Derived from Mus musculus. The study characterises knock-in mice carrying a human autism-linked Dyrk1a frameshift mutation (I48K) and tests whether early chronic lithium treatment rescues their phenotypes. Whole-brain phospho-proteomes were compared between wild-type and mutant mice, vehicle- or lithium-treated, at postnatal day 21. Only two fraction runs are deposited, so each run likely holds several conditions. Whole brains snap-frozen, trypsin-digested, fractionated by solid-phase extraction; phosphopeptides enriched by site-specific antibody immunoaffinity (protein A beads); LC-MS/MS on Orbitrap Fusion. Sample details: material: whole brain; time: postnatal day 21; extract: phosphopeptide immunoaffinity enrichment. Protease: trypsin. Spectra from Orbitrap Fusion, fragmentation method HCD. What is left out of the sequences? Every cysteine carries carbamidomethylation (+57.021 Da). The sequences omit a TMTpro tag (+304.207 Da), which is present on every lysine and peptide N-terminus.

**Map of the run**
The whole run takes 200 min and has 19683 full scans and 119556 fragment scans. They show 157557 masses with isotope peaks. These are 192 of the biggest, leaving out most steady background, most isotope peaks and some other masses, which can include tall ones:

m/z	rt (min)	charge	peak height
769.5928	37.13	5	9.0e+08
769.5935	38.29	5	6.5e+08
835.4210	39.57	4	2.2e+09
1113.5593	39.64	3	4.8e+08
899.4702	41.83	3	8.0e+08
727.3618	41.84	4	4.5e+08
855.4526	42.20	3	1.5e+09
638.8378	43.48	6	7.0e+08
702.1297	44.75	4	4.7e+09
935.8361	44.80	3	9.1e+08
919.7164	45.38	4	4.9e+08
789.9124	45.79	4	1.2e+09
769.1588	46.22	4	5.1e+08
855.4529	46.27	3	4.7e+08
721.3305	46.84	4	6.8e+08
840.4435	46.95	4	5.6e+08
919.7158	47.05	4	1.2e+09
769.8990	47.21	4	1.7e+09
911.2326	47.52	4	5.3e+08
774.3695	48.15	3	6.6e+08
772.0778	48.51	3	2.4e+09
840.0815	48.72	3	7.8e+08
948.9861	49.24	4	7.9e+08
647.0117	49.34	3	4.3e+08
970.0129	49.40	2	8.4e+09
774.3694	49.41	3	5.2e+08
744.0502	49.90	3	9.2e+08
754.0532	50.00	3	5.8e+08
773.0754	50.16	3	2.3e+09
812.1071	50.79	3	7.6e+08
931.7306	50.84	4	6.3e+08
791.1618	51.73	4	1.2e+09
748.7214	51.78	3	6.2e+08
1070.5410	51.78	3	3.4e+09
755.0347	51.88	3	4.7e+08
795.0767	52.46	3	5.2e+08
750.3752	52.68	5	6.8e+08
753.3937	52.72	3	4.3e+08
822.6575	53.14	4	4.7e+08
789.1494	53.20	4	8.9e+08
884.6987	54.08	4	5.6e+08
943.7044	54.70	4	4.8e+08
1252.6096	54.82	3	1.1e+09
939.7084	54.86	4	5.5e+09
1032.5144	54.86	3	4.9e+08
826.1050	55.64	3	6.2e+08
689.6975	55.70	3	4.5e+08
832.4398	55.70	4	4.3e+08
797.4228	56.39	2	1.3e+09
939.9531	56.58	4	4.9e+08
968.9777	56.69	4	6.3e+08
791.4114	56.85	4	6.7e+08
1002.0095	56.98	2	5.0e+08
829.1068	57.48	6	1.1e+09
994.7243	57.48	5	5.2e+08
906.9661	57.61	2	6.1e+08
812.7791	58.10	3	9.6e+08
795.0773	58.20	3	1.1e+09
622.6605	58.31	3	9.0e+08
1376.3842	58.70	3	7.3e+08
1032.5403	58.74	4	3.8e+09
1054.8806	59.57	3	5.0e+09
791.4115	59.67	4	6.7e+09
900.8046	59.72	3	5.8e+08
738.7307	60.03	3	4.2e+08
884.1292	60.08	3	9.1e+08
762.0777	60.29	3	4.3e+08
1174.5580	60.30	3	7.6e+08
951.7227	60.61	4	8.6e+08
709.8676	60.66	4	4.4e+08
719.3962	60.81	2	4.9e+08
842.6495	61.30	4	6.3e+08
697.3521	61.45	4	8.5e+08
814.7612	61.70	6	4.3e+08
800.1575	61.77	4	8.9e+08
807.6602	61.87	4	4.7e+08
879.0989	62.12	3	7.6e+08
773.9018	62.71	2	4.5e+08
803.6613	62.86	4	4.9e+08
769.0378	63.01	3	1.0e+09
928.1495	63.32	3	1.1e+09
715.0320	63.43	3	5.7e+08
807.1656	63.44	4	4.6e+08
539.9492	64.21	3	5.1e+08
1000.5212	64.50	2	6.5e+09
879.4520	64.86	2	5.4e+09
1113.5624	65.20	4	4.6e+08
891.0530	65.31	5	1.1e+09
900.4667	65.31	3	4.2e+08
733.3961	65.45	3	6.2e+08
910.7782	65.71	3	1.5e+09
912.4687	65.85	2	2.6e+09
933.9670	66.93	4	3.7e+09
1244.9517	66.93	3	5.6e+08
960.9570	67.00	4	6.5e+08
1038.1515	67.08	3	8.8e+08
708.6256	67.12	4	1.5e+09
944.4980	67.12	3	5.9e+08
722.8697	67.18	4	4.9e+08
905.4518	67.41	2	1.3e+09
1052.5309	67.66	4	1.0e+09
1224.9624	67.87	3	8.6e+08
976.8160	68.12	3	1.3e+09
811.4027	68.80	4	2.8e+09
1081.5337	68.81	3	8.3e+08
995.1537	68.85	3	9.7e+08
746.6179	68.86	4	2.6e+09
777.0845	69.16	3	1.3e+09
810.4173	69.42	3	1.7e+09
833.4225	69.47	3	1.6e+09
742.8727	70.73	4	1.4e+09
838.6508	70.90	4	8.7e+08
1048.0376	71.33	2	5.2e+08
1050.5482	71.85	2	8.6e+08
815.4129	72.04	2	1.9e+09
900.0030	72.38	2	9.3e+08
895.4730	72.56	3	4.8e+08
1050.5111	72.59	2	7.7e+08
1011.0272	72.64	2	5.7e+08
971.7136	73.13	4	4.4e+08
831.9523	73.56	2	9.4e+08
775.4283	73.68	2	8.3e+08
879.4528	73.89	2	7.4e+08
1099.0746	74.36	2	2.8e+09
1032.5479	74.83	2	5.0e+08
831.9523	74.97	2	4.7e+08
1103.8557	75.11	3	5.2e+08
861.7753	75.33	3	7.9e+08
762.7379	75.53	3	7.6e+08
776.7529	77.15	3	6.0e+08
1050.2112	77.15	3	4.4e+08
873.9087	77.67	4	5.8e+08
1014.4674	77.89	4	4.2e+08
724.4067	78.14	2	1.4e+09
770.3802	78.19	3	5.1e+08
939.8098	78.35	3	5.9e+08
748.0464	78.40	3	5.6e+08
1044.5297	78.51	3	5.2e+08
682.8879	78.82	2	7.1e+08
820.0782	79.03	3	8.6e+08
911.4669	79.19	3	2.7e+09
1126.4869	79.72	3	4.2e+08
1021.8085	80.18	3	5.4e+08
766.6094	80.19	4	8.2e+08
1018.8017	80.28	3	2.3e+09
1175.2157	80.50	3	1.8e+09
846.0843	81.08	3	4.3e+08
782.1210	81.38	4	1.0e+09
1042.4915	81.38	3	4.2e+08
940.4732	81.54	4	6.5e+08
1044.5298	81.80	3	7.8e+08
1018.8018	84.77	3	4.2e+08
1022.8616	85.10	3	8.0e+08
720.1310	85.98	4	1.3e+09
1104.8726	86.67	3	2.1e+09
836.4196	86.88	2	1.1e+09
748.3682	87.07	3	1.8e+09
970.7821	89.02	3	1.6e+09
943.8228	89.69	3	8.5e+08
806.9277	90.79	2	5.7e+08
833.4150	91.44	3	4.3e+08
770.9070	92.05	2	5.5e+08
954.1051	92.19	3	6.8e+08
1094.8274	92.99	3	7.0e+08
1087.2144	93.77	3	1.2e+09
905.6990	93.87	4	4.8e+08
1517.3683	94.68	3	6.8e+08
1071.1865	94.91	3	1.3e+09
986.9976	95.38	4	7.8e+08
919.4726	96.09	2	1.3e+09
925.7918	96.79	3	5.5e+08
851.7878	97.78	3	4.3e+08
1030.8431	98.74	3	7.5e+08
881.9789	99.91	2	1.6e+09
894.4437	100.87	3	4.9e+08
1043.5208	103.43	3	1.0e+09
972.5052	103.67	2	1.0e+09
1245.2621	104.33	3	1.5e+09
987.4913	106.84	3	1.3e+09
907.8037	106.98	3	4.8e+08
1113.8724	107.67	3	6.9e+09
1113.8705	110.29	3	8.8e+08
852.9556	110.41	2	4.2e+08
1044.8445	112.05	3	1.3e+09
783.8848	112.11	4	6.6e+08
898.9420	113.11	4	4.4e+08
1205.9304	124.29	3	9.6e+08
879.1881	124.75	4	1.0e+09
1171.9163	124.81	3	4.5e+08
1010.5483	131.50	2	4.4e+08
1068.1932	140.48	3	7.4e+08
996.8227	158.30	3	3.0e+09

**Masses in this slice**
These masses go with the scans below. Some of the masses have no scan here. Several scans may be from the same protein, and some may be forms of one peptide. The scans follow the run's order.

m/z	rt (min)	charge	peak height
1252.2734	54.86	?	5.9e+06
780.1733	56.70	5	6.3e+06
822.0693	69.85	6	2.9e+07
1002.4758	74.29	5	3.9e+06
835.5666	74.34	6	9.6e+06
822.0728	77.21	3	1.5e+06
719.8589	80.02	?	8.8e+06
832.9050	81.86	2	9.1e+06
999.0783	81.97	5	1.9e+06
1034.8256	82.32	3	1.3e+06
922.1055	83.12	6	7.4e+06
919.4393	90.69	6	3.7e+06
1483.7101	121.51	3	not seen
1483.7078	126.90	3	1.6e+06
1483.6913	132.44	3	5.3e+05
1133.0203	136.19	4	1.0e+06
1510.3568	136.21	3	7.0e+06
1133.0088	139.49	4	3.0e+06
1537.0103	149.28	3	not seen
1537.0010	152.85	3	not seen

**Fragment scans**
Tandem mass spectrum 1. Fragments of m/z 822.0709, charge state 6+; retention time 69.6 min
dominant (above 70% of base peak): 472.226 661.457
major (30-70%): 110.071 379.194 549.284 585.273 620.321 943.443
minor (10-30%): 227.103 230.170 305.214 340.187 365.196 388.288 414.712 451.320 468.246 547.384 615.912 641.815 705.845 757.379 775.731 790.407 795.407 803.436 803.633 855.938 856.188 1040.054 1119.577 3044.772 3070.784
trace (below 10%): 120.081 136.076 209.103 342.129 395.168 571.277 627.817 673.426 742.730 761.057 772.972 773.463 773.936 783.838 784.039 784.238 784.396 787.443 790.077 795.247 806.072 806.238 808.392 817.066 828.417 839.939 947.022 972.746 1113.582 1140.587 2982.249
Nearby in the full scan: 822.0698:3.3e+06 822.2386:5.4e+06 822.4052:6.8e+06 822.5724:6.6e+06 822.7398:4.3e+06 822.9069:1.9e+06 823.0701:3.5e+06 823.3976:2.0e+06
Peptide: EDAHADPEIQPM(+15.99)KEDDGTFGEYS(+79.97)DAEDHKPLK, highly likely, 95%
Fragment assignments: b6 2+ = 472.23 | y3 = 661.46 | Imm-H = 110.07 | b8 2+ = 585.27 | b3 = 620.32 | b4 2+ = 379.19 | b2 = 549.28 | b6 = 943.44 | b10 2+ = 705.85 | tag ion = 305.21 | internal PE = 227.10 | y1 = 451.32 | y4 2+ = 547.38 | y5 2+ = 615.91 | b5 2+ = 414.71 | b9 2+ = 641.82 | y13-H3PO4 2+ = 1040.05 | internal PEIQ = 468.25 | b4 = 757.38 | internal PEI = 340.19 | y11-H3PO4 2+ = 947.02 | internal DPE = 342.13 | b5 = 828.42 | y14-H3PO4 2+ = 1113.58 | internal DAHA = 395.17 | Imm-F = 120.08 | Imm-Y = 136.08 | internal AH = 209.10 | y8 2+ = 773.46 | y6 2+ = 673.43

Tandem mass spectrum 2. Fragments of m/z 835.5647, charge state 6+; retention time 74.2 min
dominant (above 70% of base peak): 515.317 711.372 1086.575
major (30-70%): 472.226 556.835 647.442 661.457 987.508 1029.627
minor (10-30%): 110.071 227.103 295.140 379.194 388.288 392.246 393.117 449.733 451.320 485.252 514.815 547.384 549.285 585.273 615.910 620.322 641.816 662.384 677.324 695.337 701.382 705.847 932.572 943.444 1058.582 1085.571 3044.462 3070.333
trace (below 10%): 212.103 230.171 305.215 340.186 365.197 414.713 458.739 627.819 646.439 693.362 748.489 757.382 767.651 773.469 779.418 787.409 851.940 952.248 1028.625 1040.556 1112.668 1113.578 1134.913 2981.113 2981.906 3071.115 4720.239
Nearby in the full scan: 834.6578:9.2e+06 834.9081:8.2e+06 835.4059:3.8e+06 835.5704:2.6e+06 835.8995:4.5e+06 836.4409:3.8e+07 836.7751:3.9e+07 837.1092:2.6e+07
Peptide: EDAHADPEIQPM(+15.99)KEDDGT(+79.97)FGEYS(+79.97)DAEDHKPLK isolated at M+1, about even, 60%; else EDAHADPEIQPM(+15.99)KEDDGTFGEY(+79.97)S(+79.97)DAEDHKPLK isolated at M+1, less likely, 15%; else EDAHADPEIQPM(+15.99)KEDDGT(+79.97)FGEY(+79.97)SDAEDHKPLK isolated at M+1, less likely, 10%
These differ only in where the modification sits.
Fragment assignments under the best match: b6 2+ = 472.23 | y3 = 661.46 | Imm-H = 110.07 | b4 2+ = 379.19 | b8 2+ = 585.27 | b6 = 943.44 | b2 = 549.29 | b3 = 620.32 | y1 = 451.32 | b10 2+ = 705.85 | y4 2+ = 547.38 | b9 2+ = 641.82 | y5 2+ = 615.91 | b5 2+ = 414.71 | tag ion = 305.22 | internal PEI = 340.19 | b4 = 757.38 | y8 2+ = 773.47

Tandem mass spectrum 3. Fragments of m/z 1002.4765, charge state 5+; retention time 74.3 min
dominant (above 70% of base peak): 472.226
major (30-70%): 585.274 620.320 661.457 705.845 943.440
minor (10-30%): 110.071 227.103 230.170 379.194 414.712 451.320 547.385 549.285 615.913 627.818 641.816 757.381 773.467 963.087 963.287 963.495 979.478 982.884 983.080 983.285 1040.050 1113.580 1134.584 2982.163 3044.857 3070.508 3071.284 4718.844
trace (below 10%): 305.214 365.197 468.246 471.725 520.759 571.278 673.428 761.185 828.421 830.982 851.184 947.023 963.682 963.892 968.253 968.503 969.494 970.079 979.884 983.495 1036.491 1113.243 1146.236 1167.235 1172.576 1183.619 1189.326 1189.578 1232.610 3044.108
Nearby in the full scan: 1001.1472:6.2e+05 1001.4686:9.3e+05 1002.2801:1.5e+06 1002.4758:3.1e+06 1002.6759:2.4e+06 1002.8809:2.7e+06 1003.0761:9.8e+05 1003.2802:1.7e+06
Peptide: EDAHADPEIQPM(+15.99)KEDDGT(+79.97)FGEYS(+79.97)DAEDHKPLK isolated at M+1, almost certain, 98%
Fragment assignments: b6 2+ = 472.23 | b6 = 943.44 | b8 2+ = 585.27 | y3 = 661.46 | b10 2+ = 705.85 | b3 = 620.32 | b4 2+ = 379.19 | b2 = 549.29 | b9 2+ = 641.82 | Imm-H = 110.07 | y14-H3PO4 2+ = 1113.58 | y5 2+ = 615.91 | y1 = 451.32 | b5 2+ = 414.71 | b4 = 757.38 | y8 2+ = 773.47 | internal PE = 227.10 | y13-H3PO4 2+ = 1040.05 | y4 2+ = 547.39 | b5 = 828.42 | y6 2+ = 673.43 | tag ion = 305.21 | internal PEIQ = 468.25 | y16-H3PO4 2+ = 1232.61 | y9 2+ = 830.98 | y11-H3PO4 2+ = 947.02 | internal PM(+15.99)KEDD = 1036.49

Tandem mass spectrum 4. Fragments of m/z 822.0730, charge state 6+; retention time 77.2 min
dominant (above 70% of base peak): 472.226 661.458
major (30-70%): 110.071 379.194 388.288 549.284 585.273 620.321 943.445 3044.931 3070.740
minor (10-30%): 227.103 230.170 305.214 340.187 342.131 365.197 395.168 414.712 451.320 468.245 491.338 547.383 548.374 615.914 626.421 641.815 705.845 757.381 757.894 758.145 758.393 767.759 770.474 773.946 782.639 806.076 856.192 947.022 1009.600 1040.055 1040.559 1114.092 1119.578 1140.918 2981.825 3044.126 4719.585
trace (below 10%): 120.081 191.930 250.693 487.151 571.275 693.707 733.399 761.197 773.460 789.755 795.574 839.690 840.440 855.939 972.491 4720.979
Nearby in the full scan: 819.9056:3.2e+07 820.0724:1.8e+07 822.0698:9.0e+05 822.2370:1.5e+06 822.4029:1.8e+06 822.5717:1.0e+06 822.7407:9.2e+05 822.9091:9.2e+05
Same precursor as scan 1, but 8 min later. Recurring here: scan 1's b8 2+, b9 2+, b10 2+, y1, y3, y4 2+, y5 2+ and y8 2+.
Peptide: EDAHADPEIQPM(+15.99)KEDDGTFGEYS(+79.97)DAEDHKPLK, more likely than not, 80%; else EDAHADPEIQPM(+15.99)KEDDGTFGEY(+79.97)SDAEDHKPLK, less likely, 5%
These differ only in where the modification sits.
Fragment assignments under the best match: b6 2+ = 472.23 | y3 = 661.46 | Imm-H = 110.07 | b3 = 620.32 | b4 2+ = 379.19 | b8 2+ = 585.27 | b2 = 549.28 | b6 = 943.45 | b9 2+ = 641.82 | y1 = 451.32 | b10 2+ = 705.85 | internal PE = 227.10 | tag ion = 305.21 | y5 2+ = 615.91 | y4 2+ = 547.38 | y13-H3PO4 2+ M+1 = 1040.56 | b5 2+ = 414.71 | b4 = 757.38 | y13-H3PO4 2+ = 1040.06 | internal PEIQ = 468.25 | y11-H3PO4 2+ = 947.02 | internal PEI = 340.19 | internal DPE = 342.13 | internal DAHA = 395.17 | Imm-F = 120.08 | y8 2+ = 773.46

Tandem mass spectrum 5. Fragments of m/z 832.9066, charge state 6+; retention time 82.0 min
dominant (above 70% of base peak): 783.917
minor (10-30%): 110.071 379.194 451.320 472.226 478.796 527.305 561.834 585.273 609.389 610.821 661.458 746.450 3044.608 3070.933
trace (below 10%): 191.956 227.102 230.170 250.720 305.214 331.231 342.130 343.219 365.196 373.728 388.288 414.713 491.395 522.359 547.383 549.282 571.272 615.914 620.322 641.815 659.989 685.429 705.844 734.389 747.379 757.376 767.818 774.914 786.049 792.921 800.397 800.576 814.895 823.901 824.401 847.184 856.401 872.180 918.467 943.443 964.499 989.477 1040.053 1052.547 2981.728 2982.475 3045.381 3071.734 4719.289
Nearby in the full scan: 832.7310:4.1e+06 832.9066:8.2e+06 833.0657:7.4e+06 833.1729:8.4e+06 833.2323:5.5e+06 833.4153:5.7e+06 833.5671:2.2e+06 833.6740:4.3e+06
Peptide: EDAHADPEIQPMKEDDGT(+79.97)FGEYS(+79.97)DAEDHKPLK isolated at M+1, more likely than not, 75%; else EDAHADPEIQPMKEDDGTFGEY(+79.97)S(+79.97)DAEDHKPLK isolated at M+1, less likely, 10%
These differ only in where the modification sits.
Fragment assignments under the best match: b6 2+ = 472.23 | y3 = 661.46 | Imm-H = 110.07 | b4 2+ = 379.19 | y1 = 451.32 | b8 2+ = 585.27 | b6 = 943.44 | b3 = 620.32 | b2 = 549.28 | b10 2+ = 705.84 | y4 2+ = 547.38 | tag ion = 305.21 | b9 2+ = 641.82 | y5 2+ = 615.91 | b4 = 757.38 | internal DPE = 342.13 | b5 2+ = 414.71 | y3 2+ = 331.23 | y13-H3PO4 2+ = 1040.05

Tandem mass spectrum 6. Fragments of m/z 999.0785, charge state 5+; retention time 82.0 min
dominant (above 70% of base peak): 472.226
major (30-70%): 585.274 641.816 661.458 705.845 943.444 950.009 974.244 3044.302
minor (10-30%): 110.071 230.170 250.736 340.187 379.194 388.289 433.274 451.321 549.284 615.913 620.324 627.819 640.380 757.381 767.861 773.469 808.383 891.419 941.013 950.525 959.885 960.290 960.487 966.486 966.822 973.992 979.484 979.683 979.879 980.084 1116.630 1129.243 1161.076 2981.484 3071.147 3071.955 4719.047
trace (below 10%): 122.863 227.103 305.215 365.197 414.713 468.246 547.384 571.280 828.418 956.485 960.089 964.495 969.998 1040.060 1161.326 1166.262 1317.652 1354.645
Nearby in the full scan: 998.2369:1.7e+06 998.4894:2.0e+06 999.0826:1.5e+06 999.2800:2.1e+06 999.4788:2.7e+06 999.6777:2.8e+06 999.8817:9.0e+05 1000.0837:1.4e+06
Compared with scan 1, the neutral mass is about 63.97 Da heavier. Recurring here: scan 1's b8 2+, b9 2+, b10 2+, y1, y3, y4 2+, y5 2+ and y8 2+.
Peptide: EDAHADPEIQPMKEDDGT(+79.97)FGEYS(+79.97)DAEDHKPLK, more likely than not, 70%; else EDAHADPEIQPMKEDDGTFGEY(+79.97)S(+79.97)DAEDHKPLK, less likely, 10%; else EDAHADPEIQPMKEDDGT(+79.97)FGEY(+79.97)SDAEDHKPLK, less likely, 5%
These differ only in where the modification sits.
Fragment assignments under the best match: b6 2+ = 472.23 | y3 = 661.46 | b6 = 943.44 | b8 2+ = 585.27 | b10 2+ = 705.85 | b9 2+ = 641.82 | b4 2+ = 379.19 | Imm-H = 110.07 | b2 = 549.28 | p-H3PO4 5+ M+2 = 979.88 | b3 = 620.32 | y5 2+ = 615.91 | p-H3PO4 5+ = 979.48 | p-H3PO4 5+ M+1 = 979.68 | y1 = 451.32 | y8 2+ = 773.47 | b4 = 757.38 | internal PEI = 340.19 | p-H3PO4 5+ M+3 = 980.08 | internal PEIQ = 468.25 | y13-H3PO4 2+ = 1040.06 | y4 2+ = 547.38 | tag ion = 305.22 | b5 = 828.42 | internal PE = 227.10 | b5 2+ = 414.71

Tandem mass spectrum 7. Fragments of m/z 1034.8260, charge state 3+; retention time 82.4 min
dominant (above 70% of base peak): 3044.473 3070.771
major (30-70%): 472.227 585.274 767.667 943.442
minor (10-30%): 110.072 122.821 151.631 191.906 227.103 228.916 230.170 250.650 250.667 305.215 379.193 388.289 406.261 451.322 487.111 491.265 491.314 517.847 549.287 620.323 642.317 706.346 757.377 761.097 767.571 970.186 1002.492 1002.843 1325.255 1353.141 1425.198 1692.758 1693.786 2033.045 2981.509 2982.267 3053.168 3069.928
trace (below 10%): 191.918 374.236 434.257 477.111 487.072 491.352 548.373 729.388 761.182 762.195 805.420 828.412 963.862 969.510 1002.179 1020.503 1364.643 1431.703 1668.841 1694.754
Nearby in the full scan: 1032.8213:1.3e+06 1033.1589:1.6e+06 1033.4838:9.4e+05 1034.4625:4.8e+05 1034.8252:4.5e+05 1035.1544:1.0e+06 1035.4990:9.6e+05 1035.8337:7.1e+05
Compared with scan 1, this peptide measures about 1824.93 Da lighter. The peaks in common include that scan's b2, b3, b4, b4 2+, b5, b6, b6 2+ and b8 2+.
Peptide: EDAHADPEIQPMKEDDGTFGEY, highly likely, 90%
Fragment assignments: b6 2+ = 472.23 | b8 2+ = 585.27 | b6 = 943.44 | b2 = 549.29 | Imm-H = 110.07 | b3 = 620.32 | tag ion = 305.22 | b4 2+ = 379.19 | b4 = 757.38 | a1 = 406.26 | y12 = 1692.76 | b5 = 828.41 | internal PMKEDD = 1020.50 | b1 = 434.26 | a4 = 729.39

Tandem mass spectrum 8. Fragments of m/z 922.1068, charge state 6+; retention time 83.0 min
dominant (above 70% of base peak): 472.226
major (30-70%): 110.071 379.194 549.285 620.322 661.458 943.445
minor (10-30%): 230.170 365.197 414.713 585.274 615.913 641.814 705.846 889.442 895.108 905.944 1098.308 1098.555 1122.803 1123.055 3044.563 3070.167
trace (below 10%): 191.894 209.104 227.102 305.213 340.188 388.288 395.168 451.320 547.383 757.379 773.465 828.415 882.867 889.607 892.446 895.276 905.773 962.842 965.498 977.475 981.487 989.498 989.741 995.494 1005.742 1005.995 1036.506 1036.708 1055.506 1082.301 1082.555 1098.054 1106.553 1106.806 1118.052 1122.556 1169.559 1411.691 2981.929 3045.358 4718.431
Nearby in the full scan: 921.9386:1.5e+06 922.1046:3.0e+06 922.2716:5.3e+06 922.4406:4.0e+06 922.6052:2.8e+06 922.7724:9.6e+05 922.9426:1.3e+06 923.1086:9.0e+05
Peptide: EDAHADPEIQPM(+15.99)KEDDGTFGEYRS(+79.97)FES(+79.97)DAEDHKPLK isolated at M+1, less likely, 30%; else EDAHADPEIQPM(+15.99)KEDDGT(+79.97)FGEYRS(+79.97)FESDAEDHKPLK isolated at M+1, less likely, 15%; else EDAHADPEIQPM(+15.99)KEDDGT(+79.97)FGEYRSFES(+79.97)DAEDHKPLK isolated at M+1, less likely, 15%; else EDAHADPEIQPM(+15.99)KEDDGTFGEY(+79.97)RS(+79.97)FESDAEDHKPLK isolated at M+1, less likely, 10%
These differ only in where the modification sits.
Fragment assignments under the best match: b6 2+ = 472.23 | b3 = 620.32 | b4 2+ = 379.19 | y3 = 661.46 | Imm-H = 110.07 | b2 = 549.29 | b6 = 943.45 | b8 2+ = 585.27 | y5 2+ = 615.91 | b10 2+ = 705.85 | b5 2+ = 414.71 | b9 2+ = 641.81 | y8 2+ = 773.47 | internal PE = 227.10 | internal DAHA = 395.17 | y4 2+ = 547.38 | y1 = 451.32 | b4 = 757.38 | b5 = 828.42 | tag ion = 305.21 | internal AH = 209.10 | internal PEI = 340.19

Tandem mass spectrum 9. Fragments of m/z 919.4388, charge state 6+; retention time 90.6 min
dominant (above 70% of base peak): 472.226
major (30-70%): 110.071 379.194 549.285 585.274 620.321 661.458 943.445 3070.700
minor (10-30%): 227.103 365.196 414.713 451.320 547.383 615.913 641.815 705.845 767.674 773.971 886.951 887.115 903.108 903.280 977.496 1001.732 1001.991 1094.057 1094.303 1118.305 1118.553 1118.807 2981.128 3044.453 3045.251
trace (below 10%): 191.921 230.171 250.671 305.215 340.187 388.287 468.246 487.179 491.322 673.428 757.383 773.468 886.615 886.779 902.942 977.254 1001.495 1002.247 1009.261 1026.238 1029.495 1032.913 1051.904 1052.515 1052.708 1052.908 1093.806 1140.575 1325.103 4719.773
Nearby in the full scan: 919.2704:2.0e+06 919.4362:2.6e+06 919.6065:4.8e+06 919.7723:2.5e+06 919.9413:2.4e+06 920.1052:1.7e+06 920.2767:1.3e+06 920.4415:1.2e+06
Peptide: EDAHADPEIQPMKEDDGTFGEYRS(+79.97)FES(+79.97)DAEDHKPLK isolated at M+1, less likely, 30%; else EDAHADPEIQPMKEDDGT(+79.97)FGEYRS(+79.97)FESDAEDHKPLK isolated at M+1, less likely, 15%; else EDAHADPEIQPMKEDDGT(+79.97)FGEYRSFES(+79.97)DAEDHKPLK isolated at M+1, less likely, 15%; else EDAHADPEIQPMKEDDGTFGEY(+79.97)RS(+79.97)FESDAEDHKPLK isolated at M+1, less likely, 10%
These differ only in where the modification sits.
Fragment assignments under the best match: b6 2+ = 472.23 | y3 = 661.46 | b3 = 620.32 | b4 2+ = 379.19 | Imm-H = 110.07 | b8 2+ = 585.27 | b2 = 549.29 | b6 = 943.45 | p-H3PO4 6+ M+2 = 903.28 | y5 2+ = 615.91 | b5 2+ = 414.71 | b10 2+ = 705.85 | y1 = 451.32 | b9 2+ = 641.82 | internal PE = 227.10 | p-H3PO4 6+ M+1 = 903.11 | y8 2+ M+1 = 773.97 | y4 2+ = 547.38 | y8 2+ = 773.47 | tag ion = 305.22 | y6 2+ = 673.43 | b4 = 757.38 | internal PEIQ = 468.25 | internal PEI = 340.19 | p-H3PO4 6+ = 902.94

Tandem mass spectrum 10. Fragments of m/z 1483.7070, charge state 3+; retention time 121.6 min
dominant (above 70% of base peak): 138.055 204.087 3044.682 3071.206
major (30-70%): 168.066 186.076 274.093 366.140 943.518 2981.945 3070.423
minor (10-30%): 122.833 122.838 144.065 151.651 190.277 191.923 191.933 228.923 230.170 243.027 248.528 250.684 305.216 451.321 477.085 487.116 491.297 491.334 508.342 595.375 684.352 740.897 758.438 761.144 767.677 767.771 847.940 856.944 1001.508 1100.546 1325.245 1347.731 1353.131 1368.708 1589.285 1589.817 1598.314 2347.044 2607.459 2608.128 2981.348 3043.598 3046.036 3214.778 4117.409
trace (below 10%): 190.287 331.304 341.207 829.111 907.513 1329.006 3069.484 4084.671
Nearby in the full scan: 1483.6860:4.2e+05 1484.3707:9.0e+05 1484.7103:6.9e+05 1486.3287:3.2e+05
Peptide: KEDSDDS(+79.97)LVDYGEGVNGQFNEDGSFIGQYSGK, about even, 55%; else KEDS(+79.97)DDSLVDYGEGVNGQFNEDGSFIGQYSGK, less likely, 35%
These differ only in where the modification sits.
Fragment assignments under the best match: y6 = 943.52 | y3 = 595.38 | y2 = 508.34 | y1 = 451.32 | y4 = 758.44 | y10 = 1347.73 | b10-H3PO4 2+ = 847.94 | tag ion = 305.22 | b7-H3PO4 2+ = 684.35 | b3 2+ = 491.30 | b15-H3PO4 2+ = 1100.55 | b8-H3PO4 2+ = 740.90

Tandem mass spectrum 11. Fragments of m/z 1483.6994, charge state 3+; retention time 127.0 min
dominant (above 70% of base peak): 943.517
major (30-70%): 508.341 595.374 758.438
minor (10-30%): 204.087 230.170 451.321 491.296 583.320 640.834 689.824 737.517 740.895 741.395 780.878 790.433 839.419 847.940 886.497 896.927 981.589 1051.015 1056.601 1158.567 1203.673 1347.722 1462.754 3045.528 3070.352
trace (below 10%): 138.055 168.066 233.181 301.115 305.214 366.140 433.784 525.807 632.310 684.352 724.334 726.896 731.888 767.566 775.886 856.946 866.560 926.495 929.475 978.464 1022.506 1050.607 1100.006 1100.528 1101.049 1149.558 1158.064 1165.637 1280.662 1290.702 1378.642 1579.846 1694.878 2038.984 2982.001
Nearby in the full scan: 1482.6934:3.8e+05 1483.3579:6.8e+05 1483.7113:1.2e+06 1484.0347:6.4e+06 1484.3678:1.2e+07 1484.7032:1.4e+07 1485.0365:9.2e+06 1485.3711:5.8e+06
Peptide: KEDS(+79.97)DDSLVDYGEGVNGQFNEDGSFIGQYSGK, almost certain, 99%
Fragment assignments: y6 = 943.52 | y3 = 595.37 | y4 = 758.44 | y2 = 508.34 | b10-H3PO4 2+ = 847.94 | b3 2+ = 491.30 | y7 = 1056.60 | b6-H3PO4 2+ = 640.83 | y10 = 1347.72 | y1 = 451.32 | b10 2+ = 896.93 | y8 = 1203.67 | y11 = 1462.75 | y5 = 886.50 | b6 2+ = 689.82 | b3 = 981.59 | b14-H3PO4 2+ = 1051.02 | b9-H3PO4 2+ = 790.43 | b1 = 737.52 | b9 2+ = 839.42 | b8-H3PO4 2+ M+1 = 741.40 | b8-H3PO4 2+ = 740.90 | b8-H2O 2+ = 780.88 | b5-H3PO4 2+ = 583.32 | b14 2+ = 1100.01 | tag ion = 305.21 | y9 = 1290.70 | b4-H3PO4 2+ = 525.81 | b7-H3PO4 2+ = 684.35 | b11-H3PO4 2+ = 929.48 | b10-H3PO4 = 1694.88 | b13-H3PO4 2+ = 1022.51 | b5 2+ = 632.31 | b9-H3PO4 = 1579.85 | b6-H3PO4 = 1280.66 | b6 = 1378.64 | b2 2+ = 433.78 | b5-H3PO4 = 1165.64 | y11 2+ = 731.89 | b7-H2O 2+ = 724.33 | b4-H3PO4 = 1050.61 | b2 = 866.56 | y6-NH3 = 926.50 | b11 2+ = 978.46

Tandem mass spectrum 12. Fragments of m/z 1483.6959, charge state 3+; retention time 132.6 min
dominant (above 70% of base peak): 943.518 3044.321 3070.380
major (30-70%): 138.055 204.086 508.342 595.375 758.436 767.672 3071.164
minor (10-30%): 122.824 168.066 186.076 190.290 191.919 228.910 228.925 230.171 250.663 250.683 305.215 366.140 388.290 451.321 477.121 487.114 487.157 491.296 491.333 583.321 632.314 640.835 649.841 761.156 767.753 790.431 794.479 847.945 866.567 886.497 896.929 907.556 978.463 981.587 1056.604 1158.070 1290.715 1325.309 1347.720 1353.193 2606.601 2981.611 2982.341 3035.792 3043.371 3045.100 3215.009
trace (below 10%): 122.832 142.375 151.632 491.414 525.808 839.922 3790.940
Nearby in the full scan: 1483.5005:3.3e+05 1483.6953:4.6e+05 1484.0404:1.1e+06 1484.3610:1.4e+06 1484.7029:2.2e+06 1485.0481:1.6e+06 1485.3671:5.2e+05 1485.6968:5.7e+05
The same precursor as scan 11, but 6 min later. Shared peaks include scan 11's y2, y3, y4, y5, y6, y7, y9 and y10.
Peptide: KEDS(+79.97)DDSLVDYGEGVNGQFNEDGSFIGQYSGK, almost certain, 99%
Fragment assignments: y6 = 943.52 | y4 = 758.44 | y3 = 595.38 | y2 = 508.34 | y1 = 451.32 | b10-H3PO4 2+ = 847.95 | y10 = 1347.72 | b10 2+ = 896.93 | y7 = 1056.60 | b6-H3PO4 2+ = 640.84 | y5 = 886.50 | b3 2+ = 491.30 | b3 = 981.59 | b5-H3PO4 2+ = 583.32 | b9-H3PO4 2+ = 790.43 | b2 = 866.57 | b11 2+ = 978.46 | tag ion = 305.22 | b5 2+ = 632.31 | y9 = 1290.72 | b4-H3PO4 2+ = 525.81

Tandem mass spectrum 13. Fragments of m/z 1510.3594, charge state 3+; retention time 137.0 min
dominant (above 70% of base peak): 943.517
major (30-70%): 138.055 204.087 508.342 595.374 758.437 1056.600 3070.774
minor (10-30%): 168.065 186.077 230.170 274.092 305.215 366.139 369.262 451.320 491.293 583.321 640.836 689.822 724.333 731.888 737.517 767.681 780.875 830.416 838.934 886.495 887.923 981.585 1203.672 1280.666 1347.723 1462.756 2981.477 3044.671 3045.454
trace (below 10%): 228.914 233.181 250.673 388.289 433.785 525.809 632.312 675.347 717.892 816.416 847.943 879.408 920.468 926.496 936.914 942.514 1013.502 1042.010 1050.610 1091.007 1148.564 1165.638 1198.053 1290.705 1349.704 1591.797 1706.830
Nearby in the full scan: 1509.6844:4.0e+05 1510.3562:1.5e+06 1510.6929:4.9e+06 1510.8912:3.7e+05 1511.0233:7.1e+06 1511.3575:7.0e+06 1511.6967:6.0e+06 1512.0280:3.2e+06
Compared with scan 11, the neutral mass is about 79.98 Da heavier. The peaks in common include that scan's y5, y6, y7, y8, y9, y10, y11 and y11 2+. Shifted by that mass, divided by the ion's charge: that scan's b9 2+ to 879.41, b10 2+ to 936.91.
Peptide: KEDS(+79.97)DDS(+79.97)LVDYGEGVNGQFNEDGSFIGQYSGK, almost certain, 99%
Fragment assignments: y6 = 943.52 | y3 = 595.37 | y4 = 758.44 | y2 = 508.34 | y7 = 1056.60 | y1 = 451.32 | y10 = 1347.72 | b3 = 981.59 | b10-H3PO4 2+ = 887.92 | b3 2+ = 491.29 | b5-H3PO4 2+ = 583.32 | b6-H3PO4 2+ = 640.84 | b9-H3PO4 2+ = 830.42 | y5 = 886.50 | y11 2+ = 731.89 | b1 = 737.52 | y11 = 1462.76 | y8 = 1203.67 | b8-H3PO4 2+ = 780.88 | tag ion = 305.22 | b7-H3PO4 2+ = 724.33 | b6 2+ = 689.82 | b1 2+ = 369.26 | b6-H3PO4 = 1280.67 | b4-H3PO4 2+ = 525.81 | b5-H3PO4 = 1165.64 | b10 2+ = 936.91 | y12 = 1591.80 | b5 2+ = 632.31 | b9 2+ = 879.41 | b2 2+ = 433.79 | b14-H3PO4 2+ = 1091.01 | y9 = 1290.71 | b4-H3PO4 = 1050.61 | y6-NH3 = 926.50

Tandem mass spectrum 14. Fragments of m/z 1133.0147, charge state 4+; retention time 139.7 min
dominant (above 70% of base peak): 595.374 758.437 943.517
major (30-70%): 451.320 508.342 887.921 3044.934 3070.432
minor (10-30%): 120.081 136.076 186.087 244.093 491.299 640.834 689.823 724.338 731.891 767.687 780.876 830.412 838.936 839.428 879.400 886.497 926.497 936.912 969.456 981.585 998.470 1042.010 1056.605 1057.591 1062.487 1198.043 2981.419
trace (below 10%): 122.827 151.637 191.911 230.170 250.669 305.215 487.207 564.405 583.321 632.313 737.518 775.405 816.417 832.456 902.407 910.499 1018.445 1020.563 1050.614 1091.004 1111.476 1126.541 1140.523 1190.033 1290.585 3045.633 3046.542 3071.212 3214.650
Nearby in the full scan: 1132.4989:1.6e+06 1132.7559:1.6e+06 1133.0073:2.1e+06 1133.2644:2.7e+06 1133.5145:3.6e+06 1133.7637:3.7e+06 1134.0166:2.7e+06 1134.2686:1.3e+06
The same neutral mass as scan 13, at another charge, but 3 min later. Shared peaks include scan 13's b10 2+, y1, y2, y3, y4, y5, y6 and y7.
Peptide: KEDS(+79.97)DDS(+79.97)LVDYGEGVNGQFNEDGSFIGQYSGK, almost certain, 99%
Fragment assignments: y3 = 595.37 | y6 = 943.52 | y4 = 758.44 | y2 = 508.34 | y1 = 451.32 | b10-H3PO4 2+ = 887.92 | b9-H3PO4 2+ = 830.41 | b8-H3PO4 2+ = 780.88 | Imm-F = 120.08 | b11-H3PO4 2+ = 969.46 | b13-H3PO4 2+ = 1062.49 | b10 2+ = 936.91 | b3 2+ = 491.30 | internal GQ = 186.09 | b3 = 981.59 | b9 2+ = 879.40 | y5 = 886.50 | b7-H3PO4 2+ = 724.34 | Imm-Y = 136.08 | y7 = 1056.61 | y6-NH3 = 926.50 | b6 2+ = 689.82 | b6-H3PO4 2+ = 640.83 | internal NE = 244.09 | b15-H3PO4 2+ = 1140.52 | b5 2+ = 632.31 | b4-H3PO4 = 1050.61 | b13 2+ = 1111.48 | b5-H3PO4 2+ = 583.32 | tag ion = 305.22 | b14-H3PO4 2+ = 1091.00 | b11 2+ = 1018.45 | b1 = 737.52

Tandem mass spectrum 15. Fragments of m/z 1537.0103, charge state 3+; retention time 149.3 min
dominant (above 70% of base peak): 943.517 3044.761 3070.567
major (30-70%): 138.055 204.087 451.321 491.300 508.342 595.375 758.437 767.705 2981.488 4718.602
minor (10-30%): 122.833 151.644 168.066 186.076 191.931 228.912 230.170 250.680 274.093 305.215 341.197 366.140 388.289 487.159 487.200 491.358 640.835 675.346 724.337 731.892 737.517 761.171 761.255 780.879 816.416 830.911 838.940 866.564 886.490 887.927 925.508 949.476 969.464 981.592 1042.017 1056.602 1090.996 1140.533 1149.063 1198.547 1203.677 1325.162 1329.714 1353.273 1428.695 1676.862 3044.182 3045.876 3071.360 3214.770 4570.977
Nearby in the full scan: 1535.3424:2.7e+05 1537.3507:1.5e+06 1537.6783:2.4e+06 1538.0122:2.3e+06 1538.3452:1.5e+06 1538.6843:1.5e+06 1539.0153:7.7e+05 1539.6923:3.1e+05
Against scan 13, the neutral mass is about 79.95 Da heavier. Shared peaks include scan 13's y1, y2, y3, y4, y5, y6, y7 and y8.
Peptide: KEDS(+79.97)DDS(+79.97)LVDYGEGVNGQFNEDGS(+79.97)FIGQYSGK, almost certain, 99%
Fragment assignments: y6 = 943.52 | y3 = 595.38 | y4 = 758.44 | y1 = 451.32 | y2 = 508.34 | b3 2+ = 491.30 | b1 = 737.52 | b6-H3PO4 2+ = 640.84 | b10-H3PO4 2+ = 887.93 | b3 = 981.59 | y10-H3PO4 = 1329.71 | b8-H3PO4 2+ = 780.88 | tag ion = 305.22 | y5 = 886.49 | y7 = 1056.60 | b7-H3PO4 2+ = 724.34 | b2 = 866.56 | b11-H3PO4 2+ = 969.46 | y6-H2O = 925.51 | b14-H3PO4 2+ = 1091.00 | y8 = 1203.68 | b15-H3PO4 2+ = 1140.53

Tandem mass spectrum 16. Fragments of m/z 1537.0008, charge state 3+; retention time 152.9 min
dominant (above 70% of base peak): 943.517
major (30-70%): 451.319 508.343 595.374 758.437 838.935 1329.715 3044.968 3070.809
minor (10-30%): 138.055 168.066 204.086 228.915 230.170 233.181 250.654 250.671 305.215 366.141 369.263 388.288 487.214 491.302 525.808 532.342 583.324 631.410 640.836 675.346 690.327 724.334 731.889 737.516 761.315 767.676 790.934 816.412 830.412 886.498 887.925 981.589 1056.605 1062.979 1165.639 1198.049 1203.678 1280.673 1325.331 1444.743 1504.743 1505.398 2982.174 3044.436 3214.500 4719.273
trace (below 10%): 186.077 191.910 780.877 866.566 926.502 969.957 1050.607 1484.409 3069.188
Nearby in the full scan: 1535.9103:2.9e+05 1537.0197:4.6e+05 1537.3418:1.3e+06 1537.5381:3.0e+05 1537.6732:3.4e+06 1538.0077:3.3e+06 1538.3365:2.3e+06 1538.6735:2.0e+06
The same precursor as scan 15, but 4 min later. Shared peaks include that scan's y1, y2, y3, y4, y5, y6, y7 and y8.
Peptide: KEDS(+79.97)DDS(+79.97)LVDYGEGVNGQFNEDGS(+79.97)FIGQYSGK, almost certain, 99%
Fragment assignments: y6 = 943.52 | y3 = 595.37 | y4 = 758.44 | y2 = 508.34 | y10-H3PO4 = 1329.72 | y1 = 451.32 | b3 = 981.59 | b10-H3PO4 2+ = 887.93 | tag ion = 305.22 | b1 = 737.52 | y7 = 1056.61 | b6-H3PO4 2+ = 640.84 | b9-H3PO4 2+ = 830.41 | y5 = 886.50 | b3 2+ = 491.30 | b7-H3PO4 2+ = 724.33 | b1 2+ = 369.26 | b5-H3PO4 2+ = 583.32 | b6-H3PO4 = 1280.67 | y11-H3PO4 = 1444.74 | b5-H3PO4 = 1165.64 | y8 = 1203.68 | b4-H3PO4 2+ = 525.81 | y6-NH3 = 926.50 | b4-H3PO4 = 1050.61 | b8-H3PO4 2+ = 780.88 | b2 = 866.57

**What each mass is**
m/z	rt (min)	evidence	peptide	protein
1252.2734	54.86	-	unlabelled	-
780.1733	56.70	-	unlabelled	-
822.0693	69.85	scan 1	EDAHADPEIQPM(+15.99)KEDDGTFGEYS(+79.97)DAEDHKPLK	Nrcam
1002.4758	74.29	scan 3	EDAHADPEIQPM(+15.99)KEDDGT(+79.97)FGEYS(+79.97)DAEDHKPLK isolated at M+1	Nrcam
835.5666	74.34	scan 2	EDAHADPEIQPM(+15.99)KEDDGT(+79.97)FGEYS(+79.97)DAEDHKPLK isolated at M+1 (site uncertain)	Nrcam
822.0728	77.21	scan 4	EDAHADPEIQPM(+15.99)KEDDGTFGEYS(+79.97)DAEDHKPLK (site uncertain)	Nrcam
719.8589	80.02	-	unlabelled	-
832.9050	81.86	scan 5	EDAHADPEIQPMKEDDGT(+79.97)FGEYS(+79.97)DAEDHKPLK isolated at M+1 (site uncertain)	Nrcam
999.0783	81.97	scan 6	EDAHADPEIQPMKEDDGT(+79.97)FGEYS(+79.97)DAEDHKPLK (site uncertain)	Nrcam
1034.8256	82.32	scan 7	EDAHADPEIQPMKEDDGTFGEY	Nrcam
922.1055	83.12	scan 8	EDAHADPEIQPM(+15.99)KEDDGTFGEYRS(+79.97)FES(+79.97)DAEDHKPLK isolated at M+1 (only a guess)	a variant or close relative of Nrcam, if the peptide is right
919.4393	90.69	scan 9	EDAHADPEIQPMKEDDGTFGEYRS(+79.97)FES(+79.97)DAEDHKPLK isolated at M+1 (only a guess)	a variant or close relative of Nrcam, if the peptide is right
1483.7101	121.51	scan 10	KEDSDDS(+79.97)LVDYGEGVNGQFNEDGSFIGQYSGK (site uncertain)	Nrcam
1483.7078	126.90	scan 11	KEDS(+79.97)DDSLVDYGEGVNGQFNEDGSFIGQYSGK	Nrcam
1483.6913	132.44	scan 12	KEDS(+79.97)DDSLVDYGEGVNGQFNEDGSFIGQYSGK	Nrcam
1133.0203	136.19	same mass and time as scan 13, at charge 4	KEDS(+79.97)DDS(+79.97)LVDYGEGVNGQFNEDGSFIGQYSGK	Nrcam
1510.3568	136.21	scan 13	KEDS(+79.97)DDS(+79.97)LVDYGEGVNGQFNEDGSFIGQYSGK	Nrcam
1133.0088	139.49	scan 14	KEDS(+79.97)DDS(+79.97)LVDYGEGVNGQFNEDGSFIGQYSGK	Nrcam
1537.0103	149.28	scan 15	KEDS(+79.97)DDS(+79.97)LVDYGEGVNGQFNEDGS(+79.97)FIGQYSGK	Nrcam
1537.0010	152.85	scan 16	KEDS(+79.97)DDS(+79.97)LVDYGEGVNGQFNEDGS(+79.97)FIGQYSGK	Nrcam

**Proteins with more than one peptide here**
- Scans 1, 2, 3, 4, 5, 6, 7, 10, 11, 12, 13, 14, 15 and 16: 3 peptides of Neuronal cell adhesion molecule (Nrcam, Q810U4). These scans cover residues 1156-1187 and 1200-1231 of its 1256 residues. Scans 8 and 9 may belong here too.